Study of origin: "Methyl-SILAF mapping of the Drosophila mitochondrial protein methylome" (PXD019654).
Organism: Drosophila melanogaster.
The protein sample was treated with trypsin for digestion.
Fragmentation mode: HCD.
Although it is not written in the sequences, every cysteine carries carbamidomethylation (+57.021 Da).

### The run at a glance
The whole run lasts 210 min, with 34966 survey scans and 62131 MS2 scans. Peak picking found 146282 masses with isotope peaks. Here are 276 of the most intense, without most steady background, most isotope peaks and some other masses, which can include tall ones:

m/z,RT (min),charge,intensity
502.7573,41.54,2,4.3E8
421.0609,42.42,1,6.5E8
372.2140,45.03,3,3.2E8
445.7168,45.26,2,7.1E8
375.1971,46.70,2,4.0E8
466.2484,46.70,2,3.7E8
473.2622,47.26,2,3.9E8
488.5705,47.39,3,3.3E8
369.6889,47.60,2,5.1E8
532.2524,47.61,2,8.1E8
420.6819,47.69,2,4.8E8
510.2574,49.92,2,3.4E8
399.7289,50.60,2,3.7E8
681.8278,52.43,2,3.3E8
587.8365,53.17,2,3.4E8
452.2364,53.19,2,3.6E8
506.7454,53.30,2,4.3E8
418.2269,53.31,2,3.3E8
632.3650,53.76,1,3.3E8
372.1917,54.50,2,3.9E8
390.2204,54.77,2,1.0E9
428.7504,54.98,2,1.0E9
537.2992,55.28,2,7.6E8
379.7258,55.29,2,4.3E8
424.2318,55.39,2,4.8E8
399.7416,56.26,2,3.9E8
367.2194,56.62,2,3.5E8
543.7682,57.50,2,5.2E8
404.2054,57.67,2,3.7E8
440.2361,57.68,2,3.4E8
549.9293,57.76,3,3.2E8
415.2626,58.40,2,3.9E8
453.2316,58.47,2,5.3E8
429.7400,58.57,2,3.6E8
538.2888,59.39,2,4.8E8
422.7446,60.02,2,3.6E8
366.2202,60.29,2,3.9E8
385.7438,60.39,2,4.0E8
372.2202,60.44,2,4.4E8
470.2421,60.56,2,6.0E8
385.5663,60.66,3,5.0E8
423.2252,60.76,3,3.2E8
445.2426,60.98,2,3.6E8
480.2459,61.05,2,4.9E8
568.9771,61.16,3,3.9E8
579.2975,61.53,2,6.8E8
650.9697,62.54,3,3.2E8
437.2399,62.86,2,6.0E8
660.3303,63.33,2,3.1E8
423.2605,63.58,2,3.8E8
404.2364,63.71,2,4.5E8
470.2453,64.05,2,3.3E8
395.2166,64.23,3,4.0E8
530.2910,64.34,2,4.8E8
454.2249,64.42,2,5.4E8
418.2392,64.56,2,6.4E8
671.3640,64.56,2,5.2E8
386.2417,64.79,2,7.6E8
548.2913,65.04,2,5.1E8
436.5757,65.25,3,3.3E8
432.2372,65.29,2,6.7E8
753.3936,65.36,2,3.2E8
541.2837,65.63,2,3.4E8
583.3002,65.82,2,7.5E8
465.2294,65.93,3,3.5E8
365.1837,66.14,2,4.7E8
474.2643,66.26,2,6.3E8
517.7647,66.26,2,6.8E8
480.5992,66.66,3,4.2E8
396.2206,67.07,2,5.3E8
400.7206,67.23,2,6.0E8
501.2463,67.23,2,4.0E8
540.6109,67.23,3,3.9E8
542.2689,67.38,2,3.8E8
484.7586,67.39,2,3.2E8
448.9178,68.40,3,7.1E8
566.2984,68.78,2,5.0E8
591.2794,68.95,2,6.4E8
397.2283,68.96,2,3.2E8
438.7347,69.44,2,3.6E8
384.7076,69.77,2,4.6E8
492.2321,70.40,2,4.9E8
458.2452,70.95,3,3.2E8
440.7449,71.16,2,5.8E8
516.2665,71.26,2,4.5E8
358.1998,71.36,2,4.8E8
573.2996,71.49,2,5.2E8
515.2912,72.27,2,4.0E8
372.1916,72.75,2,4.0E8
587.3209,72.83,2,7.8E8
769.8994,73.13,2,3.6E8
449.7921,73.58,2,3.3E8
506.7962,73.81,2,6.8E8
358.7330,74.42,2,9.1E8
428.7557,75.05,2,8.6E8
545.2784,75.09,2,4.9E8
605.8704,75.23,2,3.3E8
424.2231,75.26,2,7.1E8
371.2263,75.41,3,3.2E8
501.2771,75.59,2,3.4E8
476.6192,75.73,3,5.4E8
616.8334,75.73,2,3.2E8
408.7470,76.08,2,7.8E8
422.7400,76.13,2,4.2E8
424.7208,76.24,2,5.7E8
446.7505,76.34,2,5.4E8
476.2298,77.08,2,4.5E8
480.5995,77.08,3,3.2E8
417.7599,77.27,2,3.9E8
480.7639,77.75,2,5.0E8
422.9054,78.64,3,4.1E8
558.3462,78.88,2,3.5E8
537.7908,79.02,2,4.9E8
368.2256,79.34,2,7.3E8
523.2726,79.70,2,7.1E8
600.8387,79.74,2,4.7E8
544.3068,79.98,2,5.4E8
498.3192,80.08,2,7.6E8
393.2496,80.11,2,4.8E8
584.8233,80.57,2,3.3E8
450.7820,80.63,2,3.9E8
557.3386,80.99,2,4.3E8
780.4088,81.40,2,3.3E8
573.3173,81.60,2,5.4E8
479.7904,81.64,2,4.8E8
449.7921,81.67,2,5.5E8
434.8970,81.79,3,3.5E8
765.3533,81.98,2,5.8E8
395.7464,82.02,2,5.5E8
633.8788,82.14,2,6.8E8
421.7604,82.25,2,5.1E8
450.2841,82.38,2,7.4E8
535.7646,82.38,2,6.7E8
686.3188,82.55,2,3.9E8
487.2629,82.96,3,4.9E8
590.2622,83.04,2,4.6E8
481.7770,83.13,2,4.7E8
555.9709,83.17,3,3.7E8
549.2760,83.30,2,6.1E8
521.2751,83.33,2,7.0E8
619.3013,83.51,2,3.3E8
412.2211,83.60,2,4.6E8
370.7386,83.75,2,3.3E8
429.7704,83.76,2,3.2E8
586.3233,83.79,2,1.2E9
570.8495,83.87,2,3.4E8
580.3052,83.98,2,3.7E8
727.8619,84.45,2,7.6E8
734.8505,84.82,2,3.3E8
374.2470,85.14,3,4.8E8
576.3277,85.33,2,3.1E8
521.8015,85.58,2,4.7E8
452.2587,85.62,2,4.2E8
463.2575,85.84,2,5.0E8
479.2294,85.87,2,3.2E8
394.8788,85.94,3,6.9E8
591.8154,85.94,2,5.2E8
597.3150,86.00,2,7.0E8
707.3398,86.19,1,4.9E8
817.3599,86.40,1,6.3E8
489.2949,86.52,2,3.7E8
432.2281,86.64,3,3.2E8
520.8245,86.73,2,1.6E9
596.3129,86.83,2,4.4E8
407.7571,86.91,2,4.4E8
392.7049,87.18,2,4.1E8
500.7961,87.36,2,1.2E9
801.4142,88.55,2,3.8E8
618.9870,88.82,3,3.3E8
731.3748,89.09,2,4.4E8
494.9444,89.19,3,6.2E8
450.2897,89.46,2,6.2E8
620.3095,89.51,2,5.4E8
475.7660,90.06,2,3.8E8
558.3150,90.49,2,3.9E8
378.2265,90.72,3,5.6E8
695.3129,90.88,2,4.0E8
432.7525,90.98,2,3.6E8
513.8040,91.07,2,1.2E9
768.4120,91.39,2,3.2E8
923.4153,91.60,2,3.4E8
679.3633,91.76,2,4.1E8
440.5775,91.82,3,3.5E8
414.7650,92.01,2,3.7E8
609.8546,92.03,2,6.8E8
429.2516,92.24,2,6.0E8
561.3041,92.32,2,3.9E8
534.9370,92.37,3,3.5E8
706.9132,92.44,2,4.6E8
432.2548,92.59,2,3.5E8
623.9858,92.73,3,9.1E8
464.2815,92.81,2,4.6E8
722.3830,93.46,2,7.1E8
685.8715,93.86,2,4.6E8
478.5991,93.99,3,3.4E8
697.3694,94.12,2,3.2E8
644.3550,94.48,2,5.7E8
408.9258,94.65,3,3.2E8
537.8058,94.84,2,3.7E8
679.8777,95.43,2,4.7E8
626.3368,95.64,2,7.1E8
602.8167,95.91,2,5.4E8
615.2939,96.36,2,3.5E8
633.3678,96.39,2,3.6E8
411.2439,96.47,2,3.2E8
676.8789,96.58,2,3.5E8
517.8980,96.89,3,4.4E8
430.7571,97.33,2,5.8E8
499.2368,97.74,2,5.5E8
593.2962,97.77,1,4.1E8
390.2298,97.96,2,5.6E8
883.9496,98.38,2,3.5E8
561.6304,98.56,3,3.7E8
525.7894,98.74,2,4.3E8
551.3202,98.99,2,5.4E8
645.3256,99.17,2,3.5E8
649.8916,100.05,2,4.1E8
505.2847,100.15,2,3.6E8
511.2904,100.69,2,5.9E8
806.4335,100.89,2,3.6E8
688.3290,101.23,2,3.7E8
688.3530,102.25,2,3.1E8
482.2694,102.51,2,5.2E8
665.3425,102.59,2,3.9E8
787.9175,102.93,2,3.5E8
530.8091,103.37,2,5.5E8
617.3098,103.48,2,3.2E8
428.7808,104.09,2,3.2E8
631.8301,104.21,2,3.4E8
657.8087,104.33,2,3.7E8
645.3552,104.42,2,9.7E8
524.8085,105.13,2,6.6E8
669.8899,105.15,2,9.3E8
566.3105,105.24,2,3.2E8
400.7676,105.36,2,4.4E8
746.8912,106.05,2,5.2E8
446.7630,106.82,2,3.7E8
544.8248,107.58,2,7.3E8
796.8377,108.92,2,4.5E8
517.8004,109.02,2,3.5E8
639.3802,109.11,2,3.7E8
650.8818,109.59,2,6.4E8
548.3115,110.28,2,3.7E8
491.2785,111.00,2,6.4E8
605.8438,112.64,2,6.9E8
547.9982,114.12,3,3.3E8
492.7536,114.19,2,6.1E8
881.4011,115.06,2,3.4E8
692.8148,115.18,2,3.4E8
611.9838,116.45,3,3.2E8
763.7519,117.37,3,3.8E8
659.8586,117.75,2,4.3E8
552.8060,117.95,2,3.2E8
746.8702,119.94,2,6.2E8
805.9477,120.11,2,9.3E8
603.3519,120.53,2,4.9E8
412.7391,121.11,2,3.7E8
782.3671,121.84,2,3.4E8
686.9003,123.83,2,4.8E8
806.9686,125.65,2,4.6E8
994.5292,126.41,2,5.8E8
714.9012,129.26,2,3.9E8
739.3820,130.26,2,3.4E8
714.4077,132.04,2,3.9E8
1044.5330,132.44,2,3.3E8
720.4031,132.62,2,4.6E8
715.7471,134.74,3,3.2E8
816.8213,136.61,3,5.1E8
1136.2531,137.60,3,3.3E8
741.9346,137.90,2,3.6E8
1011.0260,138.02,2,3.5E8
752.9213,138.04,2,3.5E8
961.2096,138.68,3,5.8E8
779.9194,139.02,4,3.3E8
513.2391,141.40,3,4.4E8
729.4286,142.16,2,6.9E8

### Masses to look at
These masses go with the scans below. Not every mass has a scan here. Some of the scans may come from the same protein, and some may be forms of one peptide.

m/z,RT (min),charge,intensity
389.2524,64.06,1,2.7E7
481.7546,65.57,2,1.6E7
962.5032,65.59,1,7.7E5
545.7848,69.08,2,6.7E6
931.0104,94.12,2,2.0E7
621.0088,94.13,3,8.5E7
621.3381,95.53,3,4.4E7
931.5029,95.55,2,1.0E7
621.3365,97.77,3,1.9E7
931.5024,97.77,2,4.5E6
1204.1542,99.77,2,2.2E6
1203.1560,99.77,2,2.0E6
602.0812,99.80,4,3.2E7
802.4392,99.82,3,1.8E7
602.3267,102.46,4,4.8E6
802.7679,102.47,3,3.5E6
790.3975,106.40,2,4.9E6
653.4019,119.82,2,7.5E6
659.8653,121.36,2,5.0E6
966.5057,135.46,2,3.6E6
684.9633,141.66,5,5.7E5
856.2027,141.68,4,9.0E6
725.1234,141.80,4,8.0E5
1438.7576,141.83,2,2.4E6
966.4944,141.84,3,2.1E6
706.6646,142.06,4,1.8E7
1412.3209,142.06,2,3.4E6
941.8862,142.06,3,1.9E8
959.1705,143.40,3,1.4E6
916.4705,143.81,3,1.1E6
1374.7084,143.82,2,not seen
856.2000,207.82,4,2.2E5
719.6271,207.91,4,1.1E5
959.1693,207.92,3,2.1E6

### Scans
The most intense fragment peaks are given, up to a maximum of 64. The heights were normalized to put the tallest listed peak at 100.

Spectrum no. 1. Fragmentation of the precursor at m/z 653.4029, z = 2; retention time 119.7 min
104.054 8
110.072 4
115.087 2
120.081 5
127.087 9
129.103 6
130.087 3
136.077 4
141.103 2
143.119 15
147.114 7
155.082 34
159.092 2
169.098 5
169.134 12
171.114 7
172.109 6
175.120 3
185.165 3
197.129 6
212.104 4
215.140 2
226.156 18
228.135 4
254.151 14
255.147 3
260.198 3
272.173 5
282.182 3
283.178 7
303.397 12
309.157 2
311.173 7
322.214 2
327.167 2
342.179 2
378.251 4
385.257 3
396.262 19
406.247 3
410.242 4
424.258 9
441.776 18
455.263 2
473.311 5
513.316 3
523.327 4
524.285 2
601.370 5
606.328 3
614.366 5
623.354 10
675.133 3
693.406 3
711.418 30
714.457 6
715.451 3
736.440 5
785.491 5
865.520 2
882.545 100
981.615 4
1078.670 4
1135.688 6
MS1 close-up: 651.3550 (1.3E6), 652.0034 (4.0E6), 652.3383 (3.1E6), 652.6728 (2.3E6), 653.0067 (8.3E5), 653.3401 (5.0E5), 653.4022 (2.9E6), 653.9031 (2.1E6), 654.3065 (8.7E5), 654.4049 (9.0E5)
Putative IDs:
1. GIGPVPAIQNVLK (confidence 99%)
Peak assignments:
127.09  internal GP-CO
129.10  y1-H2O
130.09  y1-NH3
141.10  internal PA-CO
143.12  a2
147.11  y1
155.08  internal GP
169.10  internal PA
169.13  internal PV-CO
171.11  b2
197.13  internal PV
228.14  b3
254.15  internal GPV
260.20  y2
282.18  internal PAI
342.18  internal QNV
396.26  a5
406.25  b5-H2O
410.24  internal PAIQ
424.26  b5
441.78  y8(2+)
455.26  internal IQNV
473.31  y4
524.29  internal PAIQN
601.37  y5
623.35  internal PAIQNV
714.46  y6
785.49  y7
865.52  y8-NH3
882.55  y8
981.62  y9
1078.67  y10
1135.69  y11

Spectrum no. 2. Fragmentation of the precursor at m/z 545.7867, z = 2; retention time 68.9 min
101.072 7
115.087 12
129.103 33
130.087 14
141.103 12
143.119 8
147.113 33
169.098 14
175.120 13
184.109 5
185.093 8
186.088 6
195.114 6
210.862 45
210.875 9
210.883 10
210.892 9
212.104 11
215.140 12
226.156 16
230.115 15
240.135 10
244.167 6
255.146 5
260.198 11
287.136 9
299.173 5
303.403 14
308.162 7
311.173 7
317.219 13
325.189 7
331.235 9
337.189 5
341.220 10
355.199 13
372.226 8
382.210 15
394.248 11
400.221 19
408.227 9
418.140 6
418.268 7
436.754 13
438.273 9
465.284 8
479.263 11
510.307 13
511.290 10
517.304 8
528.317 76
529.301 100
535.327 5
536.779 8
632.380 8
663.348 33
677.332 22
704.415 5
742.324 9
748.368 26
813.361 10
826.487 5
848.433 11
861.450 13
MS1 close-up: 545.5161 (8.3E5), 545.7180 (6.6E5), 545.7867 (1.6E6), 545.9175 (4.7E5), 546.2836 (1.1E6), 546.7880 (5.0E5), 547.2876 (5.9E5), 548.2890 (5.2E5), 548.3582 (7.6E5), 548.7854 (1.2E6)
Putative IDs:
1. QTLACADALK (confidence 99%)
Peak assignments:
101.07  a1
129.10  y1-H2O
130.09  y1-NH3
147.11  y1
212.10  b2-H2O
230.12  b2
260.20  y2
325.19  b3-H2O
331.24  y3
418.14  internal ACAD
517.30  y5
536.78  prec-H2O(2+)
677.33  y6
742.32  b7-H2O
748.37  y7
813.36  b8-H2O
861.45  y8

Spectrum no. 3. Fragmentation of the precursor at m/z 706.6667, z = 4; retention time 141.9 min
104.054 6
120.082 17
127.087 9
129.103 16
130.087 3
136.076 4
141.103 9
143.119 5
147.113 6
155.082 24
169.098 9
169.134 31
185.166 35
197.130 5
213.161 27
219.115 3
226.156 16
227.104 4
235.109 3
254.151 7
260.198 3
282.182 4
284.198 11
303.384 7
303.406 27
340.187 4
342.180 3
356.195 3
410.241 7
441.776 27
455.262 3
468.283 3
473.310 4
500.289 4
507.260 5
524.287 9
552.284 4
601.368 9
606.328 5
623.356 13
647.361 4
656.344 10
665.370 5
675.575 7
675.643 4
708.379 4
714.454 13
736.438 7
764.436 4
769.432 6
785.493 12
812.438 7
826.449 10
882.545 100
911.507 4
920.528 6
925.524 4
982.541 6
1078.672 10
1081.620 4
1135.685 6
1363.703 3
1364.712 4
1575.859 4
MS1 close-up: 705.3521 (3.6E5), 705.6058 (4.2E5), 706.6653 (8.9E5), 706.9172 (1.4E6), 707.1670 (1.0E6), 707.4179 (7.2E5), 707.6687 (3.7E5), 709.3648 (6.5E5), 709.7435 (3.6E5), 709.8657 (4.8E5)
Compared with scan 1, the neutral mass is about 1517.85 Da heavier. Shared peaks include that scan's y4, y5, y6, y7, y8, y8(2+), y10 and y11.
Putative IDs:
1. LVAFSFVGVKPEIMGIGPVPAIQNVLK (confidence 99%)
Peak assignments:
104.05  imm M
120.08  imm F
127.09  internal GP-CO
129.10  y1-H2O
130.09  y1-NH3
141.10  internal PA-CO
147.11  y1
155.08  internal GP
169.10  internal PA
169.13  internal PV-CO
185.17  a2
197.13  internal PV
213.16  b2
219.12  internal AF
226.16  internal KP
227.10  internal PE
235.11  internal FS
254.15  internal GPV
260.20  y2
282.18  internal PAI
284.20  b3
340.19  internal PEI
342.18  internal QNV
356.20  internal IQN
410.24  internal PAIQ
441.78  y8(2+)
455.26  internal IQNV
468.28  internal KPEI
473.31  y4
500.29  b5-H2O
524.29  internal PAIQN
601.37  y5
623.36  internal PAIQNV
647.36  b6-H2O
665.37  b6
714.45  y6
736.44  a7
764.44  b7
785.49  y7
882.55  y8
920.53  b9
1078.67  y10
1135.69  y11
1575.86  b15

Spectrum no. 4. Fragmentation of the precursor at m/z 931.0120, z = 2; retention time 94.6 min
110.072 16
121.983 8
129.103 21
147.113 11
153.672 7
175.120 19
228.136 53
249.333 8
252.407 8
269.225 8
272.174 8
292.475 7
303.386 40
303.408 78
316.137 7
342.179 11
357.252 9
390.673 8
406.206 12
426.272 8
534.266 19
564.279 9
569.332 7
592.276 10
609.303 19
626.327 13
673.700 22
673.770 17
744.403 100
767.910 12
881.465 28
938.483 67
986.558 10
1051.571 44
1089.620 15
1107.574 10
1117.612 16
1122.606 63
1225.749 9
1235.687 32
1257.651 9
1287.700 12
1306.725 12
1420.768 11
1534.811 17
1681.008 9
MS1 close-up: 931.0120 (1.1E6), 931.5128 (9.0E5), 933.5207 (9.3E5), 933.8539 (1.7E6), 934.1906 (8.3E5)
Putative IDs:
1. LNVNGGAIALGHPLGASGSR (confidence 99%)
Peak assignments:
110.07  imm H
175.12  y1
228.14  b2
406.21  y4
534.27  y6
609.30  b7-NH3
626.33  b7
744.40  y8
767.91  y17(2+)
881.47  y9
938.48  y10
1051.57  y11
1089.62  a12
1117.61  b12
1122.61  y12
1235.69  y13
1306.73  y14
1420.77  y16
1534.81  y17

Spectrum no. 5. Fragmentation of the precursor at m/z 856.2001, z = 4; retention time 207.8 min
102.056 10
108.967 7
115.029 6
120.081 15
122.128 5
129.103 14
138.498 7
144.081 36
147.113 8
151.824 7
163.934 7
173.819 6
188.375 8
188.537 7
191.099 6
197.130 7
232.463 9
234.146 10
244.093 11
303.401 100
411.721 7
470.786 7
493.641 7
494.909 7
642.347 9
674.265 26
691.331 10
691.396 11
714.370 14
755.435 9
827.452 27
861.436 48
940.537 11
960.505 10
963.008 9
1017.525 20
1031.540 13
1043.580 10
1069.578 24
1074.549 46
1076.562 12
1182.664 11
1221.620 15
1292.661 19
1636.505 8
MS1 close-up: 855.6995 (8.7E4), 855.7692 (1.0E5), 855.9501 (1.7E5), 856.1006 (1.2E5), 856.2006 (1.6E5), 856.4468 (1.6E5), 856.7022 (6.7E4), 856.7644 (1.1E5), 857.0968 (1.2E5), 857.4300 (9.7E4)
Putative IDs:
1. KLEDIDLIEINEAFAAQTLACADALKLDTSK picked at isotope +2 (confidence 70%)
2. KLEDIDLIEIN[+0.9840]EAFAAQTLACADALKLDTSK picked at isotope +1 (confidence 10%)
3. KLEDIDLIEINEAFAAQ[+0.9840]TLACADALKLDTSK picked at isotope +1 (confidence 5%)
Deamidation and a 13C precursor both add about 1 Da.
Peak assignments for the first candidate:
102.06  imm E
120.08  imm F
129.10  y1-H2O
147.11  y1
234.15  y2
691.40  y6
714.37  b6
827.45  b7
940.54  b8
1043.58  y10-H2O
1069.58  b9
1182.66  b10
1221.62  y11
1292.66  y12

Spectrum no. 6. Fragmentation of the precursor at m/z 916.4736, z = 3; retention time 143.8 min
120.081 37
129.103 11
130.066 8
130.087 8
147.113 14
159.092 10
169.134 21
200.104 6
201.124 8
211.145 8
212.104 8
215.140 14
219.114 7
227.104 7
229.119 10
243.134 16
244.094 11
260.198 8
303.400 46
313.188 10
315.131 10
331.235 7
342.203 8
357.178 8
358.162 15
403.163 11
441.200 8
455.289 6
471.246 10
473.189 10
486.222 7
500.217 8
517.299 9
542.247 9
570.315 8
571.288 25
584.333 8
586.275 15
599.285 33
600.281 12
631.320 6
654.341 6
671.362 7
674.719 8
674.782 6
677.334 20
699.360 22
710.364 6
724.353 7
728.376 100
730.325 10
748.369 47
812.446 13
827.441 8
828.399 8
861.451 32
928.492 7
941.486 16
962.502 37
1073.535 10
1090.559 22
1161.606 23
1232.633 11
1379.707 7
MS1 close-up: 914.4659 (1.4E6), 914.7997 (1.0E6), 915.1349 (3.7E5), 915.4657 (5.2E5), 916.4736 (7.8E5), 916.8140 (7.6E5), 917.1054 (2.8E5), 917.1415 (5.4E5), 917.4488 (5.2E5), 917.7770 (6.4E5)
Against scan 2, this peptide measures about 1656.84 Da heavier. The peaks in common include that scan's y1, y2, y3, y5, y6, y7 and y8.
Putative IDs:
1. LEDIDLIEINEAFAAQTLACADALK (confidence 99%)
Peak assignments:
120.08  imm F
129.10  y1-H2O
130.09  y1-NH3
147.11  y1
200.10  internal AQ
201.12  internal DI-CO
215.14  a2
219.11  internal AF
229.12  internal DI
243.13  b2
244.09  internal NE
260.20  y2
315.13  internal NEA
331.24  y3
342.20  internal IDL
357.18  internal EIN
358.16  b3
455.29  internal IDLI
471.25  b4
473.19  internal EDID
486.22  internal EINE
517.30  y5
586.28  b5
671.36  a6
677.33  y6
699.36  b6
748.37  y7
812.45  b7
861.45  y8
941.49  b8
962.50  y9
1073.54  y10-NH3
1090.56  y10
1161.61  y11
1232.63  y12
1379.71  y13

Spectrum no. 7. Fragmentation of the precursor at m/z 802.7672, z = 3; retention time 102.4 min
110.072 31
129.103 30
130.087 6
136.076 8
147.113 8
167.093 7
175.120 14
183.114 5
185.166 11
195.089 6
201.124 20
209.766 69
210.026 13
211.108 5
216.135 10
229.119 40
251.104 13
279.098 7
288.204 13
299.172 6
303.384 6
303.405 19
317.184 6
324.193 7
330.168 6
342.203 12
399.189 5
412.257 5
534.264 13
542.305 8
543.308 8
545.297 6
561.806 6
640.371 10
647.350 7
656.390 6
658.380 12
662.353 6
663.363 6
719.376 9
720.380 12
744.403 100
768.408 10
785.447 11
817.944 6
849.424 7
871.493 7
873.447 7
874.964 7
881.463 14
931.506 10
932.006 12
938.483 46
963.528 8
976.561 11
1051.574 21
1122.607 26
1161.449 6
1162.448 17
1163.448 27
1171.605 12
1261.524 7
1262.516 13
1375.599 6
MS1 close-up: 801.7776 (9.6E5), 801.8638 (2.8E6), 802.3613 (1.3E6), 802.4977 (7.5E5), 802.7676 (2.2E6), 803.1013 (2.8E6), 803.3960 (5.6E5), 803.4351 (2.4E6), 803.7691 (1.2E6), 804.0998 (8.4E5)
Relative to scan 4, this peptide measures about 545.27 Da heavier. Shared peaks include scan 4's y1, y6, y8, y9, y10, y11 and y12. Shifted by that mass: scan 4's b7 to 1171.61 (b12 here).
Putative IDs:
1. LDTSKLNVN[+0.9840]GGAIALGHPLGASGSR (confidence 90%)
Peak assignments:
110.07  imm H
167.09  internal GH-CO
175.12  y1
195.09  internal GH
201.12  a2
211.11  b2-H2O
216.14  internal SK
229.12  b2
299.17  internal GGAI
317.18  internal TSK
330.17  b3
399.19  b4-H2O
534.26  y6
545.30  b5
561.81  y12(2+)
640.37  b6-H2O
647.35  y7
658.38  b6
744.40  y8
768.41  y17(2+)
817.94  y18(2+)
871.49  b8
874.96  y19(2+)
881.46  y9
931.51  y20(2+)
932.01  y20(2+) M+1
938.48  y10
1051.57  y11
1122.61  y12
1171.61  b12

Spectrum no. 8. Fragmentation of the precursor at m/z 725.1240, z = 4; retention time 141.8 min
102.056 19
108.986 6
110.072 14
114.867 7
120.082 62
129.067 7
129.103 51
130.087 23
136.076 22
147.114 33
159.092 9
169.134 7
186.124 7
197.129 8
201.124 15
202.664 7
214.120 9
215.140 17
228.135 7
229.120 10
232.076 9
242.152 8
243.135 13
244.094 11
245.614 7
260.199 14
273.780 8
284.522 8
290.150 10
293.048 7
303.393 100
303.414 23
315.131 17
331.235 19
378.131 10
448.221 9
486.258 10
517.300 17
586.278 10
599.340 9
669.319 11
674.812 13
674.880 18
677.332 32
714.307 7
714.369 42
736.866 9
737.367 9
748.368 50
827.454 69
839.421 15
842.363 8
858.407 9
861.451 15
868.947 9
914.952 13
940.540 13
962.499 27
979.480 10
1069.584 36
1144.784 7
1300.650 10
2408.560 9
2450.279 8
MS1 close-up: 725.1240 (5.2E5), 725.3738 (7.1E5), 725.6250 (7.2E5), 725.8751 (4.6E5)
Against scan 6, this peptide measures about 150.07 Da heavier. Recurring here: that scan's y1, y2, y3, y5, y6, y7, y8 and y9.
Putative IDs:
1. KLEDIDLIEINEAFAAQTLACADALK plus a sodium ion in place of a proton (+21.982 Da), site not determined (confidence 90%)
Peak assignments:
102.06  imm E
120.08  imm F
129.10  y1-H2O
130.09  y1-NH3
147.11  y1
197.13  internal TL-H2O
201.12  internal DI-CO
215.14  internal TL
228.14  internal IN
229.12  internal DI
232.08  internal AC
243.14  internal LE
260.20  y2
290.15  internal AFA
331.24  y3
486.26  b4
517.30  y5
599.34  b5
677.33  y6
714.37  b6
748.37  y7
827.45  b7
858.41  y16(2+)
861.45  y8
868.95  b15(2+)
914.95  y17(2+)
940.54  b8
962.50  y9
979.48  y18(2+)
1069.58  b9

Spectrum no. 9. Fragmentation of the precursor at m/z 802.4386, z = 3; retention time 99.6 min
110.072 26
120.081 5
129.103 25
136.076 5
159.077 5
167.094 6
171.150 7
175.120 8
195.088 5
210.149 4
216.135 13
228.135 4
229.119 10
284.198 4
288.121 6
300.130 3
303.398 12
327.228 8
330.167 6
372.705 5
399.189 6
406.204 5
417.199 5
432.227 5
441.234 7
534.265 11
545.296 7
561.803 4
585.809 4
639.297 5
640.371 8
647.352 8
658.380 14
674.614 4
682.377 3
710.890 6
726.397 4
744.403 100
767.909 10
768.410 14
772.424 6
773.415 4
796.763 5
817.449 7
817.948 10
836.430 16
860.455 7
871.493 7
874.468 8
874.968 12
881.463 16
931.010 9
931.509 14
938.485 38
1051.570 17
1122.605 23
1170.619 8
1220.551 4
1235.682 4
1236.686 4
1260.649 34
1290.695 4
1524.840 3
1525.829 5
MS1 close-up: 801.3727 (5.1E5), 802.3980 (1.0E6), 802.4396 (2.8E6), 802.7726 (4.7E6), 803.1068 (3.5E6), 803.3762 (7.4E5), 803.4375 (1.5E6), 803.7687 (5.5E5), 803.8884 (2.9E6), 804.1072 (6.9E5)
Relative to scan 7, the neutral mass is about 0.99 Da lighter. The peaks in common include that scan's y6, y7, y8, y9, y10, y11, y12 and y12(2+). Shifted by that mass, divided by the ion's charge: that scan's b12 to 1170.62, y17(2+) to 767.91, y18(2+) to 817.45, y19(2+) to 874.47, y20(2+) to 931.01.
Putative IDs:
1. LDTSKLNVNGGAIALGHPLGASGSR (confidence 99%)
Peak assignments:
110.07  imm H
159.08  internal AS
167.09  internal GH-CO
175.12  y1
195.09  internal GH
216.14  internal SK
228.14  internal LN
229.12  b2
300.13  internal NGGA
330.17  b3
372.71  y8(2+)
399.19  b4-H2O
406.20  y4
417.20  b4
432.23  y9-H2O(2+)
441.23  y9(2+)
534.27  y6
545.30  b5
561.80  y12(2+)
585.81  b12(2+)
640.37  b6-H2O
647.35  y7
658.38  b6
682.38  y15(2+)
710.89  y16(2+)
726.40  y8-H2O
744.40  y8
767.91  y17(2+)
768.41  y17(2+) M+1
772.42  b7
796.76  prec-NH3(3+)
817.45  y18(2+)
817.95  y18(2+) M+1
871.49  b8
874.47  y19(2+)
874.97  y19(2+) M+1
881.46  y9
931.01  y20(2+)
931.51  y20(2+) M+1
938.49  y10
1051.57  y11
1122.61  y12
1170.62  b12
1235.68  y13
1236.69  y13 M+1
1524.84  b16

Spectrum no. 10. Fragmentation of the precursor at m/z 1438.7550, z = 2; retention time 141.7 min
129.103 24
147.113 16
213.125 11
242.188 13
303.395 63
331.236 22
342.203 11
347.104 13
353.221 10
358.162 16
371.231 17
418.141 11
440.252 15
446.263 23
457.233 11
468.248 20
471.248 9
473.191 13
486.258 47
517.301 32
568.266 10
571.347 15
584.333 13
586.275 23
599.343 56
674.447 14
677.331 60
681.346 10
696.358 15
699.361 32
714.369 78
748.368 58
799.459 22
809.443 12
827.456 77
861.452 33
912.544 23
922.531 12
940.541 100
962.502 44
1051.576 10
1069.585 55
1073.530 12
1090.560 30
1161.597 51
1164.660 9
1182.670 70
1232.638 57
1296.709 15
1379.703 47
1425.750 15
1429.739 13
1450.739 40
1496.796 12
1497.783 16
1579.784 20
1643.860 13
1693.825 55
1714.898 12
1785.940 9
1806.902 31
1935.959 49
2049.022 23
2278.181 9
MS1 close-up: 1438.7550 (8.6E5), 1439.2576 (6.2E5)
Putative IDs:
1. KLEDIDLIEINEAFAAQTLACADALK picked at isotope +1 (confidence 99%)
Peak assignments:
129.10  y1-H2O
147.11  y1
242.19  b2
331.24  y3
342.20  internal IDL
347.10  internal CAD
353.22  b3-H2O
358.16  internal LED
371.23  b3
418.14  internal ACAD
446.26  y4
457.23  internal DIDL
468.25  b4-H2O
471.25  internal LEDI
473.19  internal EDID
486.26  b4
517.30  y5
571.35  a5
599.34  b5
677.33  y6
681.35  y13-H2O(2+)
696.36  b6-H2O
714.37  b6
748.37  y7
799.46  a7
809.44  b7-H2O
827.46  b7
861.45  y8
912.54  a8
922.53  b8-H2O
940.54  b8
962.50  y9
1051.58  b9-H2O
1069.59  b9
1073.53  y10-NH3
1090.56  y10
1161.60  y11
1164.66  b10-H2O
1182.67  b10
1232.64  y12
1296.71  b11
1379.70  y13
1425.75  b12
1429.74  prec-NH3(2+)
1450.74  y14
1496.80  b13
1579.78  y15
1643.86  b14
1693.83  y16
1714.90  b15
1785.94  b16
1806.90  y17
1935.96  y18

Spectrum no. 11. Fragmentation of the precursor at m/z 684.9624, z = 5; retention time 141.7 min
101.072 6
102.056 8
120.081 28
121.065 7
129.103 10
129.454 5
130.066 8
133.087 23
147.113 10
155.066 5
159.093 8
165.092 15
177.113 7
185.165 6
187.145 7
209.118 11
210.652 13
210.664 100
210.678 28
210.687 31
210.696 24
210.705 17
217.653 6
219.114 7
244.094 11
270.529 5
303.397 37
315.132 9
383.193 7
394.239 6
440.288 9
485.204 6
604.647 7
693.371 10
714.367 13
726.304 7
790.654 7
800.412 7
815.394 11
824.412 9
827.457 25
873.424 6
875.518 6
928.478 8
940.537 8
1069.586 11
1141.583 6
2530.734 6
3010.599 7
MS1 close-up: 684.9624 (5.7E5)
Putative IDs:
1. KLEDIDLIEINEAFAAQTLACADALKLDTSK picked at isotope +1 (confidence 55%)
Peak assignments:
101.07  imm Q
102.06  imm E
120.08  imm F
129.10  y1-H2O
147.11  y1
159.09  y3-H2O(2+)
177.11  b3-H2O(2+)
394.24  y7-NH3(2+)
714.37  b6
827.46  b7
875.52  y8
940.54  b8
1069.59  b9

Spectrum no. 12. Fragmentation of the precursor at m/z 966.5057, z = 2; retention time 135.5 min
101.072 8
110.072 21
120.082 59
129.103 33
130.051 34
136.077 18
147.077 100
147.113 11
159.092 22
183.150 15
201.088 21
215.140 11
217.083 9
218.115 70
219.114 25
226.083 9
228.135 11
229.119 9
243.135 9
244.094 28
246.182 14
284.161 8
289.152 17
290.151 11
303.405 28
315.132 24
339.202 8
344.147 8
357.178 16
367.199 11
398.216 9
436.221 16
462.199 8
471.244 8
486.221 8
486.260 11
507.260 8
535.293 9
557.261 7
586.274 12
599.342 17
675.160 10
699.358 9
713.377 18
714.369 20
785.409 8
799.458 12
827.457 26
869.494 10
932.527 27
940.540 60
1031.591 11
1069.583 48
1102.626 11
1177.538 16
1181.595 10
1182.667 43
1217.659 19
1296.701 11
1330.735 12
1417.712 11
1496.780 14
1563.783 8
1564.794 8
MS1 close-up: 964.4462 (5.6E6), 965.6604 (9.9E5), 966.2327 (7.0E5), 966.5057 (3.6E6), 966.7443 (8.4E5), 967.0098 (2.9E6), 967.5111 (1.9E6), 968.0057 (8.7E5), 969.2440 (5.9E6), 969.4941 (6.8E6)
Compared with scan 8, the neutral mass is about 965.47 Da lighter. The peaks in common include that scan's b4, b5, b6, b7, b8 and b9.
Putative IDs:
1. KLEDIDLIEINEAFAAQ (confidence 99%)
Peak assignments:
101.07  imm Q
120.08  imm F
130.05  y1-NH3
147.08  y1
201.09  y2-NH3
215.14  internal LE-CO
218.12  y2
219.11  internal AF
226.08  internal NE-H2O
228.14  internal IN
229.12  internal DI
243.14  internal LE
244.09  internal NE
289.15  y3
290.15  internal AFA
315.13  internal NEA
344.15  internal DID
357.18  internal EIN
436.22  y4
462.20  internal NEAF
471.24  internal LEDI
486.22  internal EINE
486.26  b4
507.26  y5
535.29  b9(2+)
599.34  b5
713.38  b12(2+)
714.37  b6
799.46  a7
827.46  b7
940.54  b8
1069.58  b9
1182.67  b10
1296.70  b11
1496.78  b13

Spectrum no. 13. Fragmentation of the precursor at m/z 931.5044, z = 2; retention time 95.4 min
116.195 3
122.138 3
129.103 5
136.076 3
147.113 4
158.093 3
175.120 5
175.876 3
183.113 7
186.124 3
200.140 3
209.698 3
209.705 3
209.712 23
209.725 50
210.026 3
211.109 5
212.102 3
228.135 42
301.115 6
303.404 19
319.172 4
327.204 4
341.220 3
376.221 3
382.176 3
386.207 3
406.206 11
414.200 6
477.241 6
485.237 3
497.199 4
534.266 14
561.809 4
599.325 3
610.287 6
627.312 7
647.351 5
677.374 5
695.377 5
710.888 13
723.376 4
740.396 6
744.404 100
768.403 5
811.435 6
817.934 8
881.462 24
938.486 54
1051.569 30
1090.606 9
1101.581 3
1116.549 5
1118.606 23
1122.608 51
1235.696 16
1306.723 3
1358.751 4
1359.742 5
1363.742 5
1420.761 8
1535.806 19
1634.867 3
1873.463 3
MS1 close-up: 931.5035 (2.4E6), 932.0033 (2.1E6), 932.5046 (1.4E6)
Against scan 4, this peptide measures about 0.98 Da heavier. The peaks in common include scan 4's y8, y9, y10, y11, y12, y13, y14 and y16. Moved by the same mass, divided by the ion's charge: that scan's b7 to 627.31, b12 to 1118.61, y17 to 1535.81, y17(2+) to 768.40.
Putative IDs:
1. LNVN[+0.9840]GGAIALGHPLGASGSR (confidence 99%)
Peak assignments:
158.09  y1-NH3
175.12  y1
200.14  a2
211.11  b2-NH3
228.14  b2
301.12  internal N[+0.9840]GGA
319.17  y3
327.20  b3
406.21  y4
477.24  y5
534.27  y6
561.81  y12(2+)
599.33  b13-H2O(2+)
610.29  b7-NH3
627.31  b7
647.35  y7
710.89  y16(2+)
723.38  b8-NH3
740.40  b8
744.40  y8
768.40  y17(2+)
811.44  b9
817.93  y18(2+)
881.46  y9
938.49  y10
1051.57  y11
1090.61  a12
1101.58  b12-NH3
1118.61  b12
1122.61  y12
1235.70  y13
1306.72  y14
1363.74  y15
1420.76  y16
1535.81  y17
1634.87  y18

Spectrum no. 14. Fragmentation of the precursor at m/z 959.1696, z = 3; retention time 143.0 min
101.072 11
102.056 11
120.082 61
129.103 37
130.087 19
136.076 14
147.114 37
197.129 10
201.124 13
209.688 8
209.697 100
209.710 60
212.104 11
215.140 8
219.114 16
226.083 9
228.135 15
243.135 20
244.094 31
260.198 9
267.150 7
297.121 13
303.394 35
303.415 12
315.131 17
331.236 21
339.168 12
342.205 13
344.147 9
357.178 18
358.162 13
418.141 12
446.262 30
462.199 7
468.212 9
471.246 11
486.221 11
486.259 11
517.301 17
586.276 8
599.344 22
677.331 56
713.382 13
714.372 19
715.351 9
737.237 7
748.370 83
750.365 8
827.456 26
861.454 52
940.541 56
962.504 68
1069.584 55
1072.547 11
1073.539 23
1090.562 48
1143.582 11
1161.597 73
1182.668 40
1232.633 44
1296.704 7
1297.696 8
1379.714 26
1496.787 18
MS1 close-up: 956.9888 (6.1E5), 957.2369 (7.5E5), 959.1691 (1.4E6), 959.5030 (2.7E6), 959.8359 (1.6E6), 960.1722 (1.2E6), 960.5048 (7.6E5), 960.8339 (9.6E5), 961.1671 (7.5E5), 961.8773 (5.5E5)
Relative to scan 8, the neutral mass is about 21.98 Da lighter. Shared peaks include scan 8's y1, y2, y3, y5, y6, y7, y8 and y9.
Putative IDs:
1. KLEDIDLIEINEAFAAQTLACADALK (confidence 99%)
Peak assignments:
101.07  imm Q
102.06  imm E
120.08  imm F
129.10  y1-H2O
130.09  y1-NH3
147.11  y1
197.13  internal TL-H2O
215.14  internal TL
219.11  internal AF
226.08  internal NE-H2O
228.14  internal IN
243.14  internal LE
244.09  internal NE
260.20  y2
297.12  internal NEA-H2O
315.13  internal NEA
331.24  y3
339.17  y6(2+)
342.21  internal IDL
344.15  internal DID
357.18  internal EIN
358.16  internal LED
418.14  internal ACAD
446.26  y4
462.20  internal NEAF
471.25  internal LEDI
486.22  internal EINE
486.26  b4
517.30  y5
599.34  b5
677.33  y6
713.38  b12(2+)
714.37  b6
748.37  y7
827.46  b7
861.45  y8
940.54  b8
962.50  y9
1069.58  b9
1072.55  y10-H2O
1073.54  y10-NH3
1090.56  y10
1143.58  y11-H2O
1161.60  y11
1182.67  b10
1232.63  y12
1296.70  b11
1297.70  b11 M+1
1379.71  y13
1496.79  b13

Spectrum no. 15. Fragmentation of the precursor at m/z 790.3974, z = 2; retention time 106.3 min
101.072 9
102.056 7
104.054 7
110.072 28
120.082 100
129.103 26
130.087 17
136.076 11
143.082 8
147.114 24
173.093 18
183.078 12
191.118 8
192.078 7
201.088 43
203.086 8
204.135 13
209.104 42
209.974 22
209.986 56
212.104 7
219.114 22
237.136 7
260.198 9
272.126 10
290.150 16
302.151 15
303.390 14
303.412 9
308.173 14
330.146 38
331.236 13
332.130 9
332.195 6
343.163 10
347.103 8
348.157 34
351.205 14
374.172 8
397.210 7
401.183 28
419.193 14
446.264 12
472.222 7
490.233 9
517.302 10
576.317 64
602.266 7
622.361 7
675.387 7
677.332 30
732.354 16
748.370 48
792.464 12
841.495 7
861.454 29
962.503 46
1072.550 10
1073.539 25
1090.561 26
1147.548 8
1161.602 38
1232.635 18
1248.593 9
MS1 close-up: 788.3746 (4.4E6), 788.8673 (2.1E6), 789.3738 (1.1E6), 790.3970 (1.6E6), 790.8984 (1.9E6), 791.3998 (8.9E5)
Relative to scan 2, this peptide measures about 489.22 Da heavier. Recurring here: that scan's y1, y2, y3, y5, y6, y7 and y8.
Putative IDs:
1. EAFAAQTLACADALK (confidence 99%)
Peak assignments:
101.07  imm Q
102.06  a1
120.08  imm F
129.10  y1-H2O
130.09  y1-NH3
143.08  internal AA
147.11  y1
173.09  a2
183.08  b2-H2O
191.12  internal AF-CO
201.09  b2
219.11  internal AF
260.20  y2
290.15  internal AFA
330.15  b3-H2O
331.24  y3
347.10  internal CAD
348.16  b3
401.18  b4-H2O
419.19  b4
446.26  y4
472.22  b5-H2O
490.23  b5
517.30  y5
677.33  y6
748.37  y7
861.45  y8
962.50  y9
1072.55  y10-H2O
1073.54  y10-NH3
1090.56  y10
1161.60  y11
1232.64  y12

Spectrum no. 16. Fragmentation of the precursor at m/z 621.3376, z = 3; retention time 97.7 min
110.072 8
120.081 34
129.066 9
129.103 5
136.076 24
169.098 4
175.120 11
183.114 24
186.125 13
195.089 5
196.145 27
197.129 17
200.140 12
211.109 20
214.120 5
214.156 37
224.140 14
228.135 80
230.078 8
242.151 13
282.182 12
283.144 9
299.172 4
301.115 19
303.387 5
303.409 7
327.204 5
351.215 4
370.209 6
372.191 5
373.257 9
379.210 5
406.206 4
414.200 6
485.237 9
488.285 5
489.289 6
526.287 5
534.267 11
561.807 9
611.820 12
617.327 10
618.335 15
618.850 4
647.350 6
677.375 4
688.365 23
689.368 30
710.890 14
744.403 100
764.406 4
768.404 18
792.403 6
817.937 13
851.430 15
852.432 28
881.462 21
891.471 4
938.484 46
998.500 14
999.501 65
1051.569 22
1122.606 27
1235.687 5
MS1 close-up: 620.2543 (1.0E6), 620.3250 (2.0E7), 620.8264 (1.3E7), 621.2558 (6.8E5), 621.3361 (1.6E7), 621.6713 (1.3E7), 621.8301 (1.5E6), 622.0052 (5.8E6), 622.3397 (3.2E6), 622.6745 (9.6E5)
Same neutral mass as scan 13, at another charge, but 2 min later. Recurring here: scan 13's y10, y11, y12, y12(2+), y13, y16(2+), y17(2+) and y18(2+).
Putative IDs:
1. LNVN[+0.9840]GGAIALGHPLGASGSR (confidence 99%)
Peak assignments:
110.07  imm H
129.07  internal GA
175.12  y1
186.13  internal NV-CO
195.09  internal GH
200.14  a2
211.11  b2-NH3
214.12  internal NV
228.14  b2
230.08  internal N[+0.9840]GG
242.15  internal GAI
299.17  internal GGAI
301.12  internal N[+0.9840]GGA
327.20  b3
379.21  internal ALGH
406.21  y4
526.29  y11(2+)
534.27  y6
561.81  y12(2+)
647.35  y7
710.89  y16(2+)
744.40  y8
768.40  y17(2+)
817.94  y18(2+)
881.46  y9
938.48  y10
1051.57  y11
1122.61  y12
1235.69  y13

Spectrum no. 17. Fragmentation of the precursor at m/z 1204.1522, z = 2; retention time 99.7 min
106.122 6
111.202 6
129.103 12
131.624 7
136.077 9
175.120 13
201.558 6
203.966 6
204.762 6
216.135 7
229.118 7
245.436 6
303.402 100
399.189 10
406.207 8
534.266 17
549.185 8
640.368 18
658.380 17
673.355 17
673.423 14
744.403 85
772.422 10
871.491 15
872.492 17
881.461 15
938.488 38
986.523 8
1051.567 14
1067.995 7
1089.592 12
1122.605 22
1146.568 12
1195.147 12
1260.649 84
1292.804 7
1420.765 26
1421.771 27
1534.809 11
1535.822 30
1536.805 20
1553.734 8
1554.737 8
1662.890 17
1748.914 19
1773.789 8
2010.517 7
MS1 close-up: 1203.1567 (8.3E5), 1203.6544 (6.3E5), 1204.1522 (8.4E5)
Putative IDs:
1. LDTSKLNVN[+0.9840]GGAIALGHPLGASGSR picked at isotope +1 (confidence 90%)
Peak assignments:
175.12  y1
216.14  internal SK
229.12  b2
399.19  b4-H2O
406.21  y4
534.27  y6
640.37  b6-H2O
658.38  b6
744.40  y8
772.42  b7
871.49  b8
872.49  b8 M+1
881.46  y9
938.49  y10
986.52  b9
1051.57  y11
1089.59  y23(2+)
1122.61  y12
1420.77  y16
1421.77  y16 M+1
1662.89  b17
1748.91  y19

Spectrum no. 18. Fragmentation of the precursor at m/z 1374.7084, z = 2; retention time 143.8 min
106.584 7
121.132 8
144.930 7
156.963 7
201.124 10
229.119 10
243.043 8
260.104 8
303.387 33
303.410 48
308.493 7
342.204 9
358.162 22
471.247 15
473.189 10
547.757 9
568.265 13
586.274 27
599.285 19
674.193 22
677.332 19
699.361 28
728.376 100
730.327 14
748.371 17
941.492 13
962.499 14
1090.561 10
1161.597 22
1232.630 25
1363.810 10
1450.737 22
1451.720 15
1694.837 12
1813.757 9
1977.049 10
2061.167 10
Putative IDs:
1. LEDIDLIEINEAFAAQTLACADALK picked at isotope +1 (confidence 95%)
2. LEDIDLIEIN[+0.9840]EAFAAQTLACADALK (confidence 5%)
Deamidation and a 13C precursor both add about 1 Da.
Peak assignments for the first candidate:
342.20  internal IDL
358.16  b3
471.25  b4
473.19  internal EDID
568.27  b5-H2O
586.27  b5
677.33  y6
699.36  b6
748.37  y7
941.49  b8
962.50  y9
1090.56  y10
1161.60  y11
1232.63  y12
1450.74  y14

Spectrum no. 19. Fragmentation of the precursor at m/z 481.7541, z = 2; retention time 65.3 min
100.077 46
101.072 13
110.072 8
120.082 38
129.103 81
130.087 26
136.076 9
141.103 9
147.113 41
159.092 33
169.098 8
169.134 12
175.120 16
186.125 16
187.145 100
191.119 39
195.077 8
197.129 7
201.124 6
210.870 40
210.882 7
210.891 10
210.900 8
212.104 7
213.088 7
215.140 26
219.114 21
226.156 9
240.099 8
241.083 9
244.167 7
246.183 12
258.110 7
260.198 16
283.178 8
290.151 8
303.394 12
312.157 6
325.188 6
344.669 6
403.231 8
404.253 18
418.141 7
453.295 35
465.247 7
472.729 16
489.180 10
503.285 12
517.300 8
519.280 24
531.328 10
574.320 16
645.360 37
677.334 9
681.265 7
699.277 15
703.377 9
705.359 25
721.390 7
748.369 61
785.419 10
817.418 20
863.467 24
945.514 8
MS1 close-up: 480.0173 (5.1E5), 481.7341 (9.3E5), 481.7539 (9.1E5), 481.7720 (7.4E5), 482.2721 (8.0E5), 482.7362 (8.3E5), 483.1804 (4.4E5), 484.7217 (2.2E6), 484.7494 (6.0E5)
Compared with scan 2, the neutral mass is about 128.07 Da lighter. Recurring here: that scan's y1, y2, y5, y6 and y7.
Putative IDs:
1. TLACADALK (confidence 99%)
Peak assignments:
129.10  y1-H2O
130.09  y1-NH3
147.11  y1
187.15  a2
197.13  b2-H2O
215.14  b2
258.11  internal ADA
260.20  y2
418.14  internal ACAD
517.30  y5
677.33  y6
748.37  y7

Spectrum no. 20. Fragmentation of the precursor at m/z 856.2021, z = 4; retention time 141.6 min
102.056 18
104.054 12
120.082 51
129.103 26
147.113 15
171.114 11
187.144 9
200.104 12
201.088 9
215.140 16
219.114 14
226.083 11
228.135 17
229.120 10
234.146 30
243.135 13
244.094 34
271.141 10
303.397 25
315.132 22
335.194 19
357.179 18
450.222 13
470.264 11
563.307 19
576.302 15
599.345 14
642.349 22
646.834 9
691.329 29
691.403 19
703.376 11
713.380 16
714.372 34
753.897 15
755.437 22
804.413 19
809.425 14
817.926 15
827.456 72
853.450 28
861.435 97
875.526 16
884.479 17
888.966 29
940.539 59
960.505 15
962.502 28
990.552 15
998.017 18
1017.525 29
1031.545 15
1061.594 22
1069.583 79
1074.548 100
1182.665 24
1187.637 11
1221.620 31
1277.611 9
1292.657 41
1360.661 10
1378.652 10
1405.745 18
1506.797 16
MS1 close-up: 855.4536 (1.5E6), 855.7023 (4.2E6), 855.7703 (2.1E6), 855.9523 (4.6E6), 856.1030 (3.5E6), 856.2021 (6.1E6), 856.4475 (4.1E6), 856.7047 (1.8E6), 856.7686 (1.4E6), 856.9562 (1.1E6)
Putative IDs:
1. KLEDIDLIEINEAFAAQTLACADALKLDTSK picked at isotope +2 (confidence 99%)
Peak assignments:
102.06  imm E
120.08  imm F
129.10  y1-H2O
147.11  y1
187.14  internal TL-CO
200.10  internal AQ
201.09  internal EA
215.14  internal TL
219.11  internal AF
226.08  internal NE-H2O
228.14  internal IN
229.12  internal DI
234.15  y2
243.14  internal LE
244.09  internal NE
271.14  internal AAQ
315.13  internal NEA
335.19  y3
357.18  internal EIN
450.22  y4
470.26  internal IEIN
563.31  y5
599.35  b5
646.83  y12(2+)
691.40  y6
703.38  y13(2+)
713.38  b12(2+)
714.37  b6
753.90  y14(2+)
817.93  y15(2+)
827.46  b7
853.45  y16(2+)
875.53  y8
888.97  y17(2+)
940.54  b8
962.50  y18(2+)
990.55  y9
998.02  y19(2+)
1061.59  y10
1069.58  b9
1182.67  b10
1221.62  y11
1292.66  y12
1405.75  y13
1506.80  y14

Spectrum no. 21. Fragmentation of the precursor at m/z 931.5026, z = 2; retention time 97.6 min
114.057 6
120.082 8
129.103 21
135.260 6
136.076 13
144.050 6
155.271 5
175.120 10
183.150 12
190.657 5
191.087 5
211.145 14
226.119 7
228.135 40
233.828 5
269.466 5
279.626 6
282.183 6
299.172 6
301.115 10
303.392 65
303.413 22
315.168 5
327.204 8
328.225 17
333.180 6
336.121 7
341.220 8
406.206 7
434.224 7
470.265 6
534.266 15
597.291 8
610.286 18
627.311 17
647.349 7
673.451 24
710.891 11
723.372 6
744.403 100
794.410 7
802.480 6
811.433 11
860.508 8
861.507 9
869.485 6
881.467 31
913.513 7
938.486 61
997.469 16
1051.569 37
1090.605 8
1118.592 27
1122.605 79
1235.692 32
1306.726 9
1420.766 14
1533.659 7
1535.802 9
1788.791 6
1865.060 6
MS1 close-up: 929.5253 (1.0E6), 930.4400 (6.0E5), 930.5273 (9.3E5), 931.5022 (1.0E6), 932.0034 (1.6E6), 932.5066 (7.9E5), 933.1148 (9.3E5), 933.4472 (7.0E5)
Same neutral mass as scan 16, at another charge and at about the same time. Recurring here: scan 16's y7, y8, y9, y10, y11, y12, y13 and y16(2+).
Putative IDs:
1. LNVN[+0.9840]GGAIALGHPLGASGSR (confidence 99%)
Peak assignments:
175.12  y1
183.15  internal PL-CO
211.15  internal PL
228.14  b2
299.17  internal GGAI
301.12  internal N[+0.9840]GGA
327.20  b3
406.21  y4
534.27  y6
610.29  b7-NH3
627.31  b7
647.35  y7
710.89  y16(2+)
723.37  b8-NH3
744.40  y8
794.41  b9-NH3
811.43  b9
881.47  y9
938.49  y10
1051.57  y11
1090.61  a12
1118.59  b12
1122.61  y12
1235.69  y13
1306.73  y14
1420.77  y16
1535.80  y17

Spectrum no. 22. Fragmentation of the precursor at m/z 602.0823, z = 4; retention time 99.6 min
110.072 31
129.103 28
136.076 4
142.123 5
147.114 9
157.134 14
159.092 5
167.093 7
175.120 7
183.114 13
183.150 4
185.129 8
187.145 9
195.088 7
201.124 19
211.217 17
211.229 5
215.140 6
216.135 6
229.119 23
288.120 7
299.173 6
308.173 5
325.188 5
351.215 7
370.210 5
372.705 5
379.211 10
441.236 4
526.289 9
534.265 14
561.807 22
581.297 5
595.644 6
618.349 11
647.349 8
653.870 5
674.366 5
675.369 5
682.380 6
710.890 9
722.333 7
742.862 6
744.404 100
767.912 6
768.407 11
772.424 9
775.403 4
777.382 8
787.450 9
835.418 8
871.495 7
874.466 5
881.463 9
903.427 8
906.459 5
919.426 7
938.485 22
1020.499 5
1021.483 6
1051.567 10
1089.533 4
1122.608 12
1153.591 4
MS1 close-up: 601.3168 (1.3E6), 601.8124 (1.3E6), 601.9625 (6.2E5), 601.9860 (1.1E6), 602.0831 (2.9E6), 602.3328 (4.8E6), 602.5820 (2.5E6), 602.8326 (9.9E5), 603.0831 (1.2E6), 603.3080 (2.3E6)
The same neutral mass as scan 9, at another charge and at about the same time. The peaks in common include that scan's y10, y11, y12, y12(2+), y15(2+), y16(2+), y17(2+) and y19(2+).
Putative IDs:
1. LDTSKLNVNGGAIALGHPLGASGSR (confidence 99%)
Peak assignments:
110.07  imm H
157.13  internal AI-CO
167.09  internal GH-CO
175.12  y1
185.13  internal AI
195.09  internal GH
201.12  a2
216.14  internal SK
229.12  b2
299.17  internal GGAI
308.17  internal LGH
372.71  y8(2+)
379.21  internal ALGH
441.24  y9(2+)
526.29  y11(2+)
534.27  y6
561.81  y12(2+)
618.35  y13(2+)
647.35  y7
653.87  y14(2+)
682.38  y15(2+)
710.89  y16(2+)
744.40  y8
767.91  y17(2+)
772.42  b7
871.50  b8
874.47  y19(2+)
881.46  y9
938.49  y10
1051.57  y11
1122.61  y12
1153.59  b12-NH3

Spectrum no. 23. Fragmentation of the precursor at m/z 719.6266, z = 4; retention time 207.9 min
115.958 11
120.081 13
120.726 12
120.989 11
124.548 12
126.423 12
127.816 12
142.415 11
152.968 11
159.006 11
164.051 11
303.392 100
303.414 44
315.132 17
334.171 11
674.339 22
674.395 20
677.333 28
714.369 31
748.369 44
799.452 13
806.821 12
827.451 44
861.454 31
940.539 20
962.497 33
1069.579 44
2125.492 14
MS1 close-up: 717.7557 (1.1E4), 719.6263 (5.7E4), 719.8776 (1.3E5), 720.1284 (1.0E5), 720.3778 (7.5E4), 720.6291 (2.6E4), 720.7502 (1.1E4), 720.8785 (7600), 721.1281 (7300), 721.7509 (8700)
The same neutral mass as scan 14, in a different charge state, but 65 min later. Shared peaks include that scan's b6, b7, b8, b9, y6, y7, y8 and y9.
Putative IDs:
1. KLEDIDLIEINEAFAAQTLACADALK (confidence 90%)
Peak assignments:
120.08  imm F
315.13  internal NEA
677.33  y6
714.37  b6
748.37  y7
827.45  b7
861.45  y8
940.54  b8
962.50  y9
1069.58  b9

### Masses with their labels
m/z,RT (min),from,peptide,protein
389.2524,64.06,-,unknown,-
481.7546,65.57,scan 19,TLACADALK,Acaa
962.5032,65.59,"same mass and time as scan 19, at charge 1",TLACADALK,Acaa
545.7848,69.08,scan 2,QTLACADALK,Acaa
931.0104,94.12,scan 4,LNVNGGAIALGHPLGASGSR,Acaa
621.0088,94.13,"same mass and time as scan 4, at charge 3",LNVNGGAIALGHPLGASGSR,Acaa
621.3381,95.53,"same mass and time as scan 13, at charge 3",LNVN[+0.9840]GGAIALGHPLGASGSR,Acaa
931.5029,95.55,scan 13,LNVN[+0.9840]GGAIALGHPLGASGSR,Acaa
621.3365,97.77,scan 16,LNVN[+0.9840]GGAIALGHPLGASGSR,Acaa
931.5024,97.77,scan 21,LNVN[+0.9840]GGAIALGHPLGASGSR,Acaa
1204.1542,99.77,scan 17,LDTSKLNVN[+0.9840]GGAIALGHPLGASGSR picked at isotope +1,Acaa
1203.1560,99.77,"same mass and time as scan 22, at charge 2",LDTSKLNVNGGAIALGHPLGASGSR,Acaa
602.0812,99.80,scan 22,LDTSKLNVNGGAIALGHPLGASGSR,Acaa
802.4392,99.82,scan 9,LDTSKLNVNGGAIALGHPLGASGSR,Acaa
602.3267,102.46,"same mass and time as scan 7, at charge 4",LDTSKLNVN[+0.9840]GGAIALGHPLGASGSR,Acaa
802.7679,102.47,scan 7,LDTSKLNVN[+0.9840]GGAIALGHPLGASGSR,Acaa
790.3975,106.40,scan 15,EAFAAQTLACADALK,Acaa
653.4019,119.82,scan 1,GIGPVPAIQNVLK,Acaa
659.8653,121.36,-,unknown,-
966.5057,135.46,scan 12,KLEDIDLIEINEAFAAQ,Acaa
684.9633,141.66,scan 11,KLEDIDLIEINEAFAAQTLACADALKLDTSK picked at isotope +1 (uncertain),"Acaa, if the peptide is right"
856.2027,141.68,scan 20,KLEDIDLIEINEAFAAQTLACADALKLDTSK picked at isotope +2,Acaa
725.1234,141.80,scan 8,"KLEDIDLIEINEAFAAQTLACADALK and a sodium ion in place of a proton (+21.982 Da), position not fixed by the fragments",Acaa
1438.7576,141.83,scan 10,KLEDIDLIEINEAFAAQTLACADALK picked at isotope +1,Acaa
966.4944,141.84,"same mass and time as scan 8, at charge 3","KLEDIDLIEINEAFAAQTLACADALK, carrying a sodium ion in place of a proton (+21.982 Da) at an undetermined site",Acaa
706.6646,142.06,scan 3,LVAFSFVGVKPEIMGIGPVPAIQNVLK,Acaa
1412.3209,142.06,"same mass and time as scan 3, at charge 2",LVAFSFVGVKPEIMGIGPVPAIQNVLK,Acaa
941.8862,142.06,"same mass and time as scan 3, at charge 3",LVAFSFVGVKPEIMGIGPVPAIQNVLK,Acaa
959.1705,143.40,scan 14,KLEDIDLIEINEAFAAQTLACADALK,Acaa
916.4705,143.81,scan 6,LEDIDLIEINEAFAAQTLACADALK,Acaa
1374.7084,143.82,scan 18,LEDIDLIEINEAFAAQTLACADALK picked at isotope +1,Acaa
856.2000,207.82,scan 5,KLEDIDLIEINEAFAAQTLACADALKLDTSK picked at isotope +2 (uncertain),Acaa
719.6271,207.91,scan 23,KLEDIDLIEINEAFAAQTLACADALK,Acaa
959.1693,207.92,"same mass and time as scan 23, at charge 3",KLEDIDLIEINEAFAAQTLACADALK,Acaa

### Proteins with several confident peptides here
- Scans 1, 2, 3, 4, 5, 6, 7, 8, 9, 10, 12, 13, 14, 15, 16, 17, 18, 19, 20, 21, 22 and 23: 11 peptides of HL08109p (Acaa, Q9VL70). These scans cover residues 281-307 and 312-362 of its 398 residues. Scan 11 may belong here too.